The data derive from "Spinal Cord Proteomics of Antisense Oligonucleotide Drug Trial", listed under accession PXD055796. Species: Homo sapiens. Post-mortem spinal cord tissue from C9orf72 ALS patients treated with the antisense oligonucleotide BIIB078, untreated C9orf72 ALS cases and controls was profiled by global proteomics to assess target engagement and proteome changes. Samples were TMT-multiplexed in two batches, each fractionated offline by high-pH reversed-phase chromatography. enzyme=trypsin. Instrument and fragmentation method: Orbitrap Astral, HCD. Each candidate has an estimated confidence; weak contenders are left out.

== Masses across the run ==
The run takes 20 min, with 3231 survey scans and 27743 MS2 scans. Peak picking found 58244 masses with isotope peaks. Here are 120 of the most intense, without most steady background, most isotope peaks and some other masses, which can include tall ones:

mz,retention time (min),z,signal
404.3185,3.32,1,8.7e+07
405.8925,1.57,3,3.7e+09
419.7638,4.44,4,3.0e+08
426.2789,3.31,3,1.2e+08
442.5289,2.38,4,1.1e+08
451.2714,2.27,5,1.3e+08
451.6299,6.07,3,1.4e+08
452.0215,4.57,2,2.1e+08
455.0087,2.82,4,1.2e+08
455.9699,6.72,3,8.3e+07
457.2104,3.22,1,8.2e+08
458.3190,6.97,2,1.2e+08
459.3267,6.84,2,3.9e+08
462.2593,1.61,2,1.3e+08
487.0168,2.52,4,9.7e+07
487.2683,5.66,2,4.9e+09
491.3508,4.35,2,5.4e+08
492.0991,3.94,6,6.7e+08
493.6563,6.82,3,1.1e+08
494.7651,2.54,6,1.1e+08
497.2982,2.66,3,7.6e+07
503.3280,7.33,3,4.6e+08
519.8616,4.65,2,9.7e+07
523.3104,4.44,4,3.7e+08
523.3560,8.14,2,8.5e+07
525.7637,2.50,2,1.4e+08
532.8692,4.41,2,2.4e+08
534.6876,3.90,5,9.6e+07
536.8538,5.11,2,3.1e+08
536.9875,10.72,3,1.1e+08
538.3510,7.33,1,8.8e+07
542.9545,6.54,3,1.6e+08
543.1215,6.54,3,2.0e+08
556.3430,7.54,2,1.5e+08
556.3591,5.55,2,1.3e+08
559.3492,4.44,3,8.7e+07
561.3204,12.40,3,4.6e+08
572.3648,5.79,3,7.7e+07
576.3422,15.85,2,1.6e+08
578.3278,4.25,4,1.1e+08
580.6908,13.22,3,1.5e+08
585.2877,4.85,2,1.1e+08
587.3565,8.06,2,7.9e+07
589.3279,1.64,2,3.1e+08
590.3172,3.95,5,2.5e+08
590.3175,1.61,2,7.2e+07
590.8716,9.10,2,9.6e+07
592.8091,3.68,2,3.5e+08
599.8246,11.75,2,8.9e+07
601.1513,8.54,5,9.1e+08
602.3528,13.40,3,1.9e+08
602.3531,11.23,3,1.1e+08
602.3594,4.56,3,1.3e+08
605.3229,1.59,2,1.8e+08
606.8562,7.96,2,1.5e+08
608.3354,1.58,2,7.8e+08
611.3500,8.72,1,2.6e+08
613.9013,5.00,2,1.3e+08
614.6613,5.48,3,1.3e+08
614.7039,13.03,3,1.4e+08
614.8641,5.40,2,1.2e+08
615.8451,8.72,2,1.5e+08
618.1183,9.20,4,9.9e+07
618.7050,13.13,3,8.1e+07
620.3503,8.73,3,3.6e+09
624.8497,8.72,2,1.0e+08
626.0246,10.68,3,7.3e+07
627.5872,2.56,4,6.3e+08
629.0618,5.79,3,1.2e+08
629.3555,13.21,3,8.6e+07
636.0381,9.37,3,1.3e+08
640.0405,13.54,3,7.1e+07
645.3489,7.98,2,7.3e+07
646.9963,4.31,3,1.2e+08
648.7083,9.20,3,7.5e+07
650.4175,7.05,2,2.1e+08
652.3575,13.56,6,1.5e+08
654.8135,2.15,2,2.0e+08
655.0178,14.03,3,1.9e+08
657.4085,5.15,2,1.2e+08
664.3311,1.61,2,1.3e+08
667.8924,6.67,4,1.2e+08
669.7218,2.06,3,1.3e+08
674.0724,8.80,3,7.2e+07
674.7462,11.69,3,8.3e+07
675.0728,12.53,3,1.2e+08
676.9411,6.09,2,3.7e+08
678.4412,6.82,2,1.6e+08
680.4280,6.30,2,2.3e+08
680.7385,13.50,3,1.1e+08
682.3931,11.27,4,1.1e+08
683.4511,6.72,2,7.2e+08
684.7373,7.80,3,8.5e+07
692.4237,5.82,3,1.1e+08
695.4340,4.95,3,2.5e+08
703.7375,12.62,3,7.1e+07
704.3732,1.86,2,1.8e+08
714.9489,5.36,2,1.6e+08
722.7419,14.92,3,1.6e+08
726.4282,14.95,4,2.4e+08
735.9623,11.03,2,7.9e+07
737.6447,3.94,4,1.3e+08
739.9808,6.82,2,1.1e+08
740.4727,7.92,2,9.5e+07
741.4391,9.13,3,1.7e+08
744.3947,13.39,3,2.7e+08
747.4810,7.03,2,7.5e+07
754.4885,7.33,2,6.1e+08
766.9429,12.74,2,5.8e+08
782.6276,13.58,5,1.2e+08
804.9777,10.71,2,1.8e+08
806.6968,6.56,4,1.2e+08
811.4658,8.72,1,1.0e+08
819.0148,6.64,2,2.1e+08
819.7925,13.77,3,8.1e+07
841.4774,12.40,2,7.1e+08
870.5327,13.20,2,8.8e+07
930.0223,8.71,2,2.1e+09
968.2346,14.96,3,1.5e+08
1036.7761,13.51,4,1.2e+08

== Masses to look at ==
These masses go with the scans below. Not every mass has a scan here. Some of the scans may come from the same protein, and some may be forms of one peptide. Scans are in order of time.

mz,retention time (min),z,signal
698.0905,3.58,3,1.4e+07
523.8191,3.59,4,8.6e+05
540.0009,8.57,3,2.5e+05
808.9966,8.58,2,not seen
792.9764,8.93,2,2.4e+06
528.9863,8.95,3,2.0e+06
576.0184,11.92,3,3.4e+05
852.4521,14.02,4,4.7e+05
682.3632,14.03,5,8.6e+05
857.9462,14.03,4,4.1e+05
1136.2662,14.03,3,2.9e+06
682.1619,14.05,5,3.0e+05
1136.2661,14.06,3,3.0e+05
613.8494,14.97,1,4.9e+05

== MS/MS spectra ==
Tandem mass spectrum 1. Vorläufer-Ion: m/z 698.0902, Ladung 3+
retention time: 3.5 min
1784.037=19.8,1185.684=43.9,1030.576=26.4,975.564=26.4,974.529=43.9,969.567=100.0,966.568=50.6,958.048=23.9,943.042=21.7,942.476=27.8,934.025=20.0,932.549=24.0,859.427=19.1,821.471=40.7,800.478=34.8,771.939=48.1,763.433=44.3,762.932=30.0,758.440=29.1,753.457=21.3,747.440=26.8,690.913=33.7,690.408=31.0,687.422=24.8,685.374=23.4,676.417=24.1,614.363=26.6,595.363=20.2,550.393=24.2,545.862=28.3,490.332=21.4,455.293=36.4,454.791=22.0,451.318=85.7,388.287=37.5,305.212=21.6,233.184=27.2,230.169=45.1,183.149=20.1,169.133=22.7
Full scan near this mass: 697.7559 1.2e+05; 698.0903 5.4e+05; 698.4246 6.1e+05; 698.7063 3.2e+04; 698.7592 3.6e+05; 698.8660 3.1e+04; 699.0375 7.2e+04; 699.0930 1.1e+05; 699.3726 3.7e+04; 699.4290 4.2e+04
Rank 1: [TMTpro]-NGK[TMTpro]PISSSYVK[TMTpro] - almost certain, 99%
Peak assignments:
1784.037=19.8 "n/a",1185.684=43.9 "n/a",1030.576=26.4 "n/a",975.564=26.4 "n/a",974.529=43.9 "n/a",969.567=100.0 "n/a",966.568=50.6 "n/a",958.048=23.9 "n/a",943.042=21.7 "n/a",942.476=27.8 "n/a",934.025=20.0 "n/a",932.549=24.0 "n/a",859.427=19.1 "n/a",821.471=40.7 "b10^2+",800.478=34.8 "y4",771.939=48.1 "b9^2+",763.433=44.3 "b9-18^2+ iso1",762.932=30.0 "b9-18^2+",758.440=29.1 "n/a",753.457=21.3 "n/a",747.440=26.8 "n/a",690.913=33.7 "b8^2+ iso1",690.408=31.0 "b8^2+",687.422=24.8 "n/a",685.374=23.4 "n/a",676.417=24.1 "n/a",614.363=26.6 "n/a",595.363=20.2 "n/a",550.393=24.2 "n/a",545.862=28.3 "n/a",490.332=21.4 "n/a",455.293=36.4 "n/a",454.791=22.0 "b3^2+",451.318=85.7 "y1",388.287=37.5 "n/a",305.212=21.6 "cleaved tag",233.184=27.2 "n/a",230.169=45.1 "n/a",183.149=20.1 "n/a",169.133=22.7 "n/a"

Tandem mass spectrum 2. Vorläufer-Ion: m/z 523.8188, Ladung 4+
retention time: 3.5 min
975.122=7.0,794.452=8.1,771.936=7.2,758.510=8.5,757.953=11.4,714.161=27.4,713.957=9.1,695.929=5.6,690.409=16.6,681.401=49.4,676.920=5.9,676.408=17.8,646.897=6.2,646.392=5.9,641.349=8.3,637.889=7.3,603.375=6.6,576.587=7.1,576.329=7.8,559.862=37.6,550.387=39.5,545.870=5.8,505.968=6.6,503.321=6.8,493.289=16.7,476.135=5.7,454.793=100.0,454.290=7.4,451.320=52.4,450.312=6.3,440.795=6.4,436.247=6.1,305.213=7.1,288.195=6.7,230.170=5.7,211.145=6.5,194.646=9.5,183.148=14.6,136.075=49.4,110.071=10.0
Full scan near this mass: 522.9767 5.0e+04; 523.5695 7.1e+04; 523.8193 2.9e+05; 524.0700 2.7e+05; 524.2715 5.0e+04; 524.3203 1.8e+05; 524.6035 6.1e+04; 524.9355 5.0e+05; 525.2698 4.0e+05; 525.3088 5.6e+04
The same neutral mass as scan 1, in a different charge state and at about the same time. Shared peaks include that scan's b3^2+, b8^2+, b9^2+ and y1.
Rank 1: [TMTpro]-NGK[TMTpro]PISSSYVK[TMTpro] - almost certain, 99%
Peak assignments:
975.122=7.0 "n/a",794.452=8.1 "n/a",771.936=7.2 "b9^2+",758.510=8.5 "n/a",757.953=11.4 "n/a",714.161=27.4 "n/a",713.957=9.1 "n/a",695.929=5.6 "n/a",690.409=16.6 "b8^2+",681.401=49.4 "b8-18^2+",676.920=5.9 "n/a",676.408=17.8 "n/a",646.897=6.2 "b7^2+",646.392=5.9 "n/a",641.349=8.3 "n/a",637.889=7.3 "b7-18^2+",603.375=6.6 "b6^2+",576.587=7.1 "n/a",576.329=7.8 "n/a",559.862=37.6 "b5^2+",550.387=39.5 "y2",545.870=5.8 "n/a",505.968=6.6 "n/a",503.321=6.8 "b4^2+",493.289=16.7 "n/a",476.135=5.7 "n/a",454.793=100.0 "b3^2+",454.290=7.4 "n/a",451.320=52.4 "y1",450.312=6.3 "n/a",440.795=6.4 "n/a",436.247=6.1 "n/a",305.213=7.1 "cleaved tag",288.195=6.7 "n/a",230.170=5.7 "n/a",211.145=6.5 "int PI",194.646=9.5 "n/a",183.148=14.6 "int PI-28",136.075=49.4 "imm(Y)",110.071=10.0 "n/a"

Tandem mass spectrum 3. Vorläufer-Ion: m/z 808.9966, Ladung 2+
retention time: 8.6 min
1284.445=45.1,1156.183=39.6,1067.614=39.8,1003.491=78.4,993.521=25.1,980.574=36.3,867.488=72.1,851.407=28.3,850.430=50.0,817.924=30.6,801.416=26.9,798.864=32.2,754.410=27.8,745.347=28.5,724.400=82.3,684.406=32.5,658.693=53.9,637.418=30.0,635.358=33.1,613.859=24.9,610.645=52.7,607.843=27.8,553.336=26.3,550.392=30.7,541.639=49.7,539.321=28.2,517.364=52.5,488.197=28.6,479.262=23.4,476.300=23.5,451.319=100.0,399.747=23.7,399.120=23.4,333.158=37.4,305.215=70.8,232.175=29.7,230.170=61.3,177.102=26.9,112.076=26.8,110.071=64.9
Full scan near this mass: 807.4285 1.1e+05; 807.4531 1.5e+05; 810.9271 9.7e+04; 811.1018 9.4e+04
Rank 1: [TMTpro]-YANTLLSVK[TMTpro] - almost certain, 99%
Peak assignments:
1284.445=45.1 "n/a",1156.183=39.6 "n/a",1067.614=39.8 "b7",1003.491=78.4 "n/a",993.521=25.1 "n/a",980.574=36.3 "b6",867.488=72.1 "b5",851.407=28.3 "n/a",850.430=50.0 "n/a",817.924=30.6 "n/a",801.416=26.9 "n/a",798.864=32.2 "n/a",754.410=27.8 "b4",745.347=28.5 "n/a",724.400=82.3 "n/a",684.406=32.5 "n/a",658.693=53.9 "n/a",637.418=30.0 "y3",635.358=33.1 "b3-18",613.859=24.9 "n/a",610.645=52.7 "n/a",607.843=27.8 "n/a",553.336=26.3 "n/a",550.392=30.7 "y2",541.639=49.7 "n/a",539.321=28.2 "b2",517.364=52.5 "n/a",488.197=28.6 "n/a",479.262=23.4 "n/a",476.300=23.5 "n/a",451.319=100.0 "y1",399.747=23.7 "n/a",399.120=23.4 "n/a",333.158=37.4 "n/a",305.215=70.8 "cleaved tag",232.175=29.7 "n/a",230.170=61.3 "n/a",177.102=26.9 "n/a",112.076=26.8 "n/a",110.071=64.9 "n/a"

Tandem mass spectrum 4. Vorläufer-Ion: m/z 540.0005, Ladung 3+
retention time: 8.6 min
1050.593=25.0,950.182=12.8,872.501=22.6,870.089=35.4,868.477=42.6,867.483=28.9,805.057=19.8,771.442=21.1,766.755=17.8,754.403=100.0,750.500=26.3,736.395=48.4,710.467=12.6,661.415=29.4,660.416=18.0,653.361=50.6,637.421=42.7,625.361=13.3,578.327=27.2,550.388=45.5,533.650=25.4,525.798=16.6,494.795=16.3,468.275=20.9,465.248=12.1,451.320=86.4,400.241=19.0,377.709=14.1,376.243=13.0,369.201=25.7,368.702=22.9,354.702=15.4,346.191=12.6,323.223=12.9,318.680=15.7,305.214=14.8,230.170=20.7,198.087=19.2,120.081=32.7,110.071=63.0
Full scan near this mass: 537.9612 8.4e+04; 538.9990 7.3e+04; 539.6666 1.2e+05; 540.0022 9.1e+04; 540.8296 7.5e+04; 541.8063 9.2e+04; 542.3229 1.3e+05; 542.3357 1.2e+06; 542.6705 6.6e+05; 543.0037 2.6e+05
Rank 1: [TMTpro]-YANTLLSVK[TMTpro] via the M+1 peak - almost certain, 99%
Peak assignments:
1050.593=25.0 "b7-17",950.182=12.8 "n/a",872.501=22.6 "n/a",870.089=35.4 "n/a",868.477=42.6 "n/a",867.483=28.9 "b5",805.057=19.8 "n/a",771.442=21.1 "n/a",766.755=17.8 "n/a",754.403=100.0 "b4",750.500=26.3 "y4",736.395=48.4 "b4-18",710.467=12.6 "n/a",661.415=29.4 "n/a",660.416=18.0 "n/a",653.361=50.6 "b3",637.421=42.7 "y3",625.361=13.3 "a3",578.327=27.2 "n/a",550.388=45.5 "y2",533.650=25.4 "n/a",525.798=16.6 "n/a",494.795=16.3 "n/a",468.275=20.9 "b1",465.248=12.1 "n/a",451.320=86.4 "y1",400.241=19.0 "n/a",377.709=14.1 "n/a",376.243=13.0 "n/a",369.201=25.7 "n/a",368.702=22.9 "n/a",354.702=15.4 "n/a",346.191=12.6 "n/a",323.223=12.9 "n/a",318.680=15.7 "n/a",305.214=14.8 "cleaved tag",230.170=20.7 "n/a",198.087=19.2 "n/a",120.081=32.7 "n/a",110.071=63.0 "n/a"

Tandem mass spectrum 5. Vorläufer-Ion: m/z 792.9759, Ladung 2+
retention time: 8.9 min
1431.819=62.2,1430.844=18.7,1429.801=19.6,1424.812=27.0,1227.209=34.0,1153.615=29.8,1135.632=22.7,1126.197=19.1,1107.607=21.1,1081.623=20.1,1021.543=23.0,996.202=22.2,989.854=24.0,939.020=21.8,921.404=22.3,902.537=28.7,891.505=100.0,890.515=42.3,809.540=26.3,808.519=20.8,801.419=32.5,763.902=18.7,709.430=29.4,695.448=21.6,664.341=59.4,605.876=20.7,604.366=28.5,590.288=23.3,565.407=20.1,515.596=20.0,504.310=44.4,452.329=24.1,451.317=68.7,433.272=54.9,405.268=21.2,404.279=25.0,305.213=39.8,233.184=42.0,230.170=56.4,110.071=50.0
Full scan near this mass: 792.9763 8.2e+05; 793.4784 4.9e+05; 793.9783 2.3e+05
Rank 1: [TMTpro]-QAC[Carbamidomethyl]ILMIK[TMTpro] - almost certain, 99%
Peak assignments:
1431.819=62.2 "n/a",1430.844=18.7 "n/a",1429.801=19.6 "n/a",1424.812=27.0 "n/a",1227.209=34.0 "n/a",1153.615=29.8 "n/a",1135.632=22.7 "y7-17",1126.197=19.1 "n/a",1107.607=21.1 "n/a",1081.623=20.1 "y6",1021.543=23.0 "b6",996.202=22.2 "n/a",989.854=24.0 "n/a",939.020=21.8 "n/a",921.404=22.3 "n/a",902.537=28.7 "n/a",891.505=100.0 "n/a",890.515=42.3 "b5",809.540=26.3 "n/a",808.519=20.8 "y4",801.419=32.5 "n/a",763.902=18.7 "n/a",709.430=29.4 "n/a",695.448=21.6 "y3",664.341=59.4 "b3",605.876=20.7 "n/a",604.366=28.5 "n/a",590.288=23.3 "n/a",565.407=20.1 "n/a",515.596=20.0 "n/a",504.310=44.4 "b2",452.329=24.1 "n/a",451.317=68.7 "y1",433.272=54.9 "b1",405.268=21.2 "n/a",404.279=25.0 "n/a",305.213=39.8 "cleaved tag",233.184=42.0 "n/a",230.170=56.4 "n/a",110.071=50.0 "n/a"

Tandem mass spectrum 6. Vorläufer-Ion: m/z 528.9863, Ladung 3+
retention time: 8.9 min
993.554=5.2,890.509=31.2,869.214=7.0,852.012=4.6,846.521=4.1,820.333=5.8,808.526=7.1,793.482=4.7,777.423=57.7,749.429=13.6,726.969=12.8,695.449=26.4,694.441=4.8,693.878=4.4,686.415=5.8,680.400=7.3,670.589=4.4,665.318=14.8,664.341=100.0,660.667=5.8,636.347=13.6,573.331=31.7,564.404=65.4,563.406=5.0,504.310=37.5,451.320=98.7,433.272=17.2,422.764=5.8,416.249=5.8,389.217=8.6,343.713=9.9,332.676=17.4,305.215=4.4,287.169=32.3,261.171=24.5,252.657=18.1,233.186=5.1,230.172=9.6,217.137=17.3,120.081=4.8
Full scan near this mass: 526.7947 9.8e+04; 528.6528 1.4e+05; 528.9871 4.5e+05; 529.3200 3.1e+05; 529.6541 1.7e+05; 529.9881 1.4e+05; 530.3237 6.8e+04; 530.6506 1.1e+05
Same neutral mass as scan 5, at another charge and at about the same time. Recurring here: that scan's b1, b2, b3, b5, y1, y3 and y4.
Rank 1: [TMTpro]-QAC[Carbamidomethyl]ILMIK[TMTpro] - almost certain, 99%
Peak assignments:
993.554=5.2 "n/a",890.509=31.2 "b5",869.214=7.0 "n/a",852.012=4.6 "n/a",846.521=4.1 "n/a",820.333=5.8 "n/a",808.526=7.1 "y4",793.482=4.7 "n/a",777.423=57.7 "b4",749.429=13.6 "a4",726.969=12.8 "n/a",695.449=26.4 "y3",694.441=4.8 "n/a",693.878=4.4 "n/a",686.415=5.8 "n/a",680.400=7.3 "n/a",670.589=4.4 "n/a",665.318=14.8 "n/a",664.341=100.0 "b3",660.667=5.8 "n/a",636.347=13.6 "a3",573.331=31.7 "n/a",564.404=65.4 "y2",563.406=5.0 "n/a",504.310=37.5 "b2",451.320=98.7 "y1",433.272=17.2 "b1",422.764=5.8 "n/a",416.249=5.8 "n/a",389.217=8.6 "n/a",343.713=9.9 "n/a",332.676=17.4 "n/a",305.215=4.4 "cleaved tag",287.169=32.3 "n/a",261.171=24.5 "n/a",252.657=18.1 "n/a",233.186=5.1 "n/a",230.172=9.6 "n/a",217.137=17.3 "n/a",120.081=4.8 "n/a"

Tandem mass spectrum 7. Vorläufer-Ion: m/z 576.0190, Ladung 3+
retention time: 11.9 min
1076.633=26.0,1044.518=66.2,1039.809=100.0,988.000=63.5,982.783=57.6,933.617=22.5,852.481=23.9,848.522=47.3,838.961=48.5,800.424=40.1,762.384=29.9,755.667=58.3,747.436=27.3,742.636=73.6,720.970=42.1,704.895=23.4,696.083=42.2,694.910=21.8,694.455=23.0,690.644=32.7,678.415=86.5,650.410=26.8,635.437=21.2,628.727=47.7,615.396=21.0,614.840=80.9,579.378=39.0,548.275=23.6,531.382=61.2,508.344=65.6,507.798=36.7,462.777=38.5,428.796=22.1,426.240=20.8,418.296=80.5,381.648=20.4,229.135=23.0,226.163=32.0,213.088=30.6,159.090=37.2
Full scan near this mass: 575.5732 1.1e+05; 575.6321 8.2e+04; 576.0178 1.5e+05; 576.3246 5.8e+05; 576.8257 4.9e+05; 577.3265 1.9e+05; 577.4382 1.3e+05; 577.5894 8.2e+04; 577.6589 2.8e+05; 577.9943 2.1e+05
Rank 1: [TMTpro]-ILM[Oxidation]LGLDAAGK[TMTpro] - almost certain, 99%
Peak assignments:
1076.633=26.0 "b7",1044.518=66.2 "n/a",1039.809=100.0 "n/a",988.000=63.5 "n/a",982.783=57.6 "n/a",933.617=22.5 "n/a",852.481=23.9 "n/a",848.522=47.3 "b5",838.961=48.5 "n/a",800.424=40.1 "n/a",762.384=29.9 "n/a",755.667=58.3 "n/a",747.436=27.3 "y5-18",742.636=73.6 "n/a",720.970=42.1 "n/a",704.895=23.4 "n/a",696.083=42.2 "n/a",694.910=21.8 "n/a",694.455=23.0 "n/a",690.644=32.7 "n/a",678.415=86.5 "b3",650.410=26.8 "y4",635.437=21.2 "n/a",628.727=47.7 "n/a",615.396=21.0 "n/a",614.840=80.9 "n/a",579.378=39.0 "y3",548.275=23.6 "n/a",531.382=61.2 "b2",508.344=65.6 "y2",507.798=36.7 "n/a",462.777=38.5 "n/a",428.796=22.1 "n/a",426.240=20.8 "n/a",418.296=80.5 "b1",381.648=20.4 "n/a",229.135=23.0 "n/a",226.163=32.0 "y1^2+",213.088=30.6 "n/a",159.090=37.2 "n/a"

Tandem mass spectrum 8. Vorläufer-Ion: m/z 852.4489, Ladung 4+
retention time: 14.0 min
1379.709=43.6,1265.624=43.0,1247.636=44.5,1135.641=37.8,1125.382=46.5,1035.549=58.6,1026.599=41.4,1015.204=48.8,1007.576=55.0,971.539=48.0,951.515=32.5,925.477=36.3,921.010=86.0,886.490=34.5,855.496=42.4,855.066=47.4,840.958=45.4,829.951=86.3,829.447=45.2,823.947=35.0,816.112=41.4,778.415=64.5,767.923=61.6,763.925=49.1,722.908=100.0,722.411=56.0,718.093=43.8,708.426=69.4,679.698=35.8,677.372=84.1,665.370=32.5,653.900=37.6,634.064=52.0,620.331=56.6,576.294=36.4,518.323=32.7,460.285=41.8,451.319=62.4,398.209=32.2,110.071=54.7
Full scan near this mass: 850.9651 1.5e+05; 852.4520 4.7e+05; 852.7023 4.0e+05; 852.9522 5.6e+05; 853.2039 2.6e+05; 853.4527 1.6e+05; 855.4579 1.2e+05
Rank 1: [TMTpro]-AAAYNLVQHGITNLC[Carbamidomethyl]VIGGDGSLTGANIFR - highly likely, 90%
Peak assignments:
1379.709=43.6 "n/a",1265.624=43.0 "n/a",1247.636=44.5 "n/a",1135.641=37.8 "b8",1125.382=46.5 "n/a",1035.549=58.6 "y10",1026.599=41.4 "n/a",1015.204=48.8 "n/a",1007.576=55.0 "b7",971.539=48.0 "n/a",951.515=32.5 "n/a",925.477=36.3 "n/a",921.010=86.0 "n/a",886.490=34.5 "n/a",855.496=42.4 "n/a",855.066=47.4 "n/a",840.958=45.4 "n/a",829.951=86.3 "b13^2+ iso1",829.447=45.2 "b13^2+",823.947=35.0 "n/a",816.112=41.4 "n/a",778.415=64.5 "y7",767.923=61.6 "n/a",763.925=49.1 "b12-17^2+",722.908=100.0 "n/a",722.411=56.0 "n/a",718.093=43.8 "n/a",708.426=69.4 "n/a",679.698=35.8 "n/a",677.372=84.1 "y6",665.370=32.5 "b10^2+",653.900=37.6 "n/a",634.064=52.0 "n/a",620.331=56.6 "n/a",576.294=36.4 "n/a",518.323=32.7 "b3",460.285=41.8 "n/a",451.319=62.4 "n/a",398.209=32.2 "n/a",110.071=54.7 "imm(H)"

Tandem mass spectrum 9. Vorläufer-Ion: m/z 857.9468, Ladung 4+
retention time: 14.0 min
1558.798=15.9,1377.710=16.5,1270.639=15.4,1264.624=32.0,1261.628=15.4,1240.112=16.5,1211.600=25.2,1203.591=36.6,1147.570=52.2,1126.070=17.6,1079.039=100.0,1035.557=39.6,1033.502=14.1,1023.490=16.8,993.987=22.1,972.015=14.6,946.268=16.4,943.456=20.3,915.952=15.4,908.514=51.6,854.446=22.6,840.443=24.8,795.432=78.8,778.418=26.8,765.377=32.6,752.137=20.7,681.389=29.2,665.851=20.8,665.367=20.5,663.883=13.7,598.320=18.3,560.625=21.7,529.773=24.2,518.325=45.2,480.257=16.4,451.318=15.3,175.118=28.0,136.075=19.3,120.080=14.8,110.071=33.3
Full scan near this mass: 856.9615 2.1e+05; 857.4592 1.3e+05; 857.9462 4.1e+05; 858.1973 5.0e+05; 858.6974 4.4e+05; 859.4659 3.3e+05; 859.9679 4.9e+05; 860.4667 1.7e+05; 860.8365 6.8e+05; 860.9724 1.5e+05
Rank 1: unassigned

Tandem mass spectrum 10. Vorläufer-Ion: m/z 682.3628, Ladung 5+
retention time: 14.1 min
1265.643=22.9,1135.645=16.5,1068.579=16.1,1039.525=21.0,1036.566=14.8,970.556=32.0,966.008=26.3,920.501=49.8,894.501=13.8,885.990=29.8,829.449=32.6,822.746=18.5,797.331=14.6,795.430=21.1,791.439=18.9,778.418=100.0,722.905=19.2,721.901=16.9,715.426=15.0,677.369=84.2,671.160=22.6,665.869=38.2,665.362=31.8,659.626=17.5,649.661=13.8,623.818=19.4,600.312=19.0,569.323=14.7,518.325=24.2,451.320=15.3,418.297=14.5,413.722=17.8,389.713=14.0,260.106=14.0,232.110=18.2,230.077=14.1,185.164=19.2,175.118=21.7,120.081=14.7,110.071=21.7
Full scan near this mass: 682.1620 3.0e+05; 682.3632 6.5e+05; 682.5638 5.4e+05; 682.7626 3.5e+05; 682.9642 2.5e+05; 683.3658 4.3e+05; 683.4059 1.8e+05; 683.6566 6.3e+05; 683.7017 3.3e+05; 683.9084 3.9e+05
Rank 1: [TMTpro]-AAAYNLVQHGITNLC[Carbamidomethyl]VIGGDGSLTGANIFR via the M+1 peak - highly likely, 90%
Peak assignments:
1265.643=22.9 "n/a",1135.645=16.5 "b8",1068.579=16.1 "n/a",1039.525=21.0 "y20^2+",1036.566=14.8 "n/a",970.556=32.0 "n/a",966.008=26.3 "b15^2+",920.501=49.8 "n/a",894.501=13.8 "n/a",885.990=29.8 "b14^2+",829.449=32.6 "b13^2+",822.746=18.5 "n/a",797.331=14.6 "n/a",795.430=21.1 "b5",791.439=18.9 "n/a",778.418=100.0 "y7",722.905=19.2 "n/a",721.901=16.9 "b11^2+",715.426=15.0 "n/a",677.369=84.2 "y6",671.160=22.6 "n/a",665.869=38.2 "b10^2+ iso1",665.362=31.8 "b10^2+",659.626=17.5 "n/a",649.661=13.8 "n/a",623.818=19.4 "n/a",600.312=19.0 "n/a",569.323=14.7 "n/a",518.325=24.2 "b3",451.320=15.3 "n/a",418.297=14.5 "n/a",413.722=17.8 "n/a",389.713=14.0 "y7^2+",260.106=14.0 "int C[Carbamidomethyl]V",232.110=18.2 "int C[Carbamidomethyl]V-28",230.077=14.1 "int GGD",185.164=19.2 "n/a",175.118=21.7 "y1",120.081=14.7 "imm(F)",110.071=21.7 "imm(H)"

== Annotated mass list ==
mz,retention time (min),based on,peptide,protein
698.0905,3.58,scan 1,[TMTpro]-NGK[TMTpro]PISSSYVK[TMTpro],PFKL
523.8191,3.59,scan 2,[TMTpro]-NGK[TMTpro]PISSSYVK[TMTpro],PFKL
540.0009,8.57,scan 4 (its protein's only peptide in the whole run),[TMTpro]-YANTLLSVK[TMTpro] via the M+1 peak,IQGAP2 (rests on one peptide)
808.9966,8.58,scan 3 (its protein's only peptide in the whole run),[TMTpro]-YANTLLSVK[TMTpro],IQGAP2 (rests on one peptide)
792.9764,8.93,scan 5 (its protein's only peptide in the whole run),[TMTpro]-QAC[Carbamidomethyl]ILMIK[TMTpro],MYH11 (rests on one peptide)
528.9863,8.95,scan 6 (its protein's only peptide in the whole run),[TMTpro]-QAC[Carbamidomethyl]ILMIK[TMTpro],MYH11 (rests on one peptide)
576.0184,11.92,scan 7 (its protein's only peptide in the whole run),[TMTpro]-ILM[Oxidation]LGLDAAGK[TMTpro],ARF6 (rests on one peptide)
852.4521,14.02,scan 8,[TMTpro]-AAAYNLVQHGITNLC[Carbamidomethyl]VIGGDGSLTGANIFR,PFKL
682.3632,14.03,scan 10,[TMTpro]-AAAYNLVQHGITNLC[Carbamidomethyl]VIGGDGSLTGANIFR via the M+1 peak,PFKL
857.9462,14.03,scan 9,unknown,-
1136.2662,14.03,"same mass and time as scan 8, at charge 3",[TMTpro]-AAAYNLVQHGITNLC[Carbamidomethyl]VIGGDGSLTGANIFR,PFKL
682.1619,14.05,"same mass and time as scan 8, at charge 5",[TMTpro]-AAAYNLVQHGITNLC[Carbamidomethyl]VIGGDGSLTGANIFR,PFKL
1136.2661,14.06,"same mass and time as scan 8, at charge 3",[TMTpro]-AAAYNLVQHGITNLC[Carbamidomethyl]VIGGDGSLTGANIFR,PFKL
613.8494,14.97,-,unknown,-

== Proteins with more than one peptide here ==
- Scans 1, 2, 8 and 10: 2 peptides of ATP-dependent 6-phosphofructokinase, liver type (PFKL, P17858). These scans cover residues 100-129 and 270-280 of its 780 residues.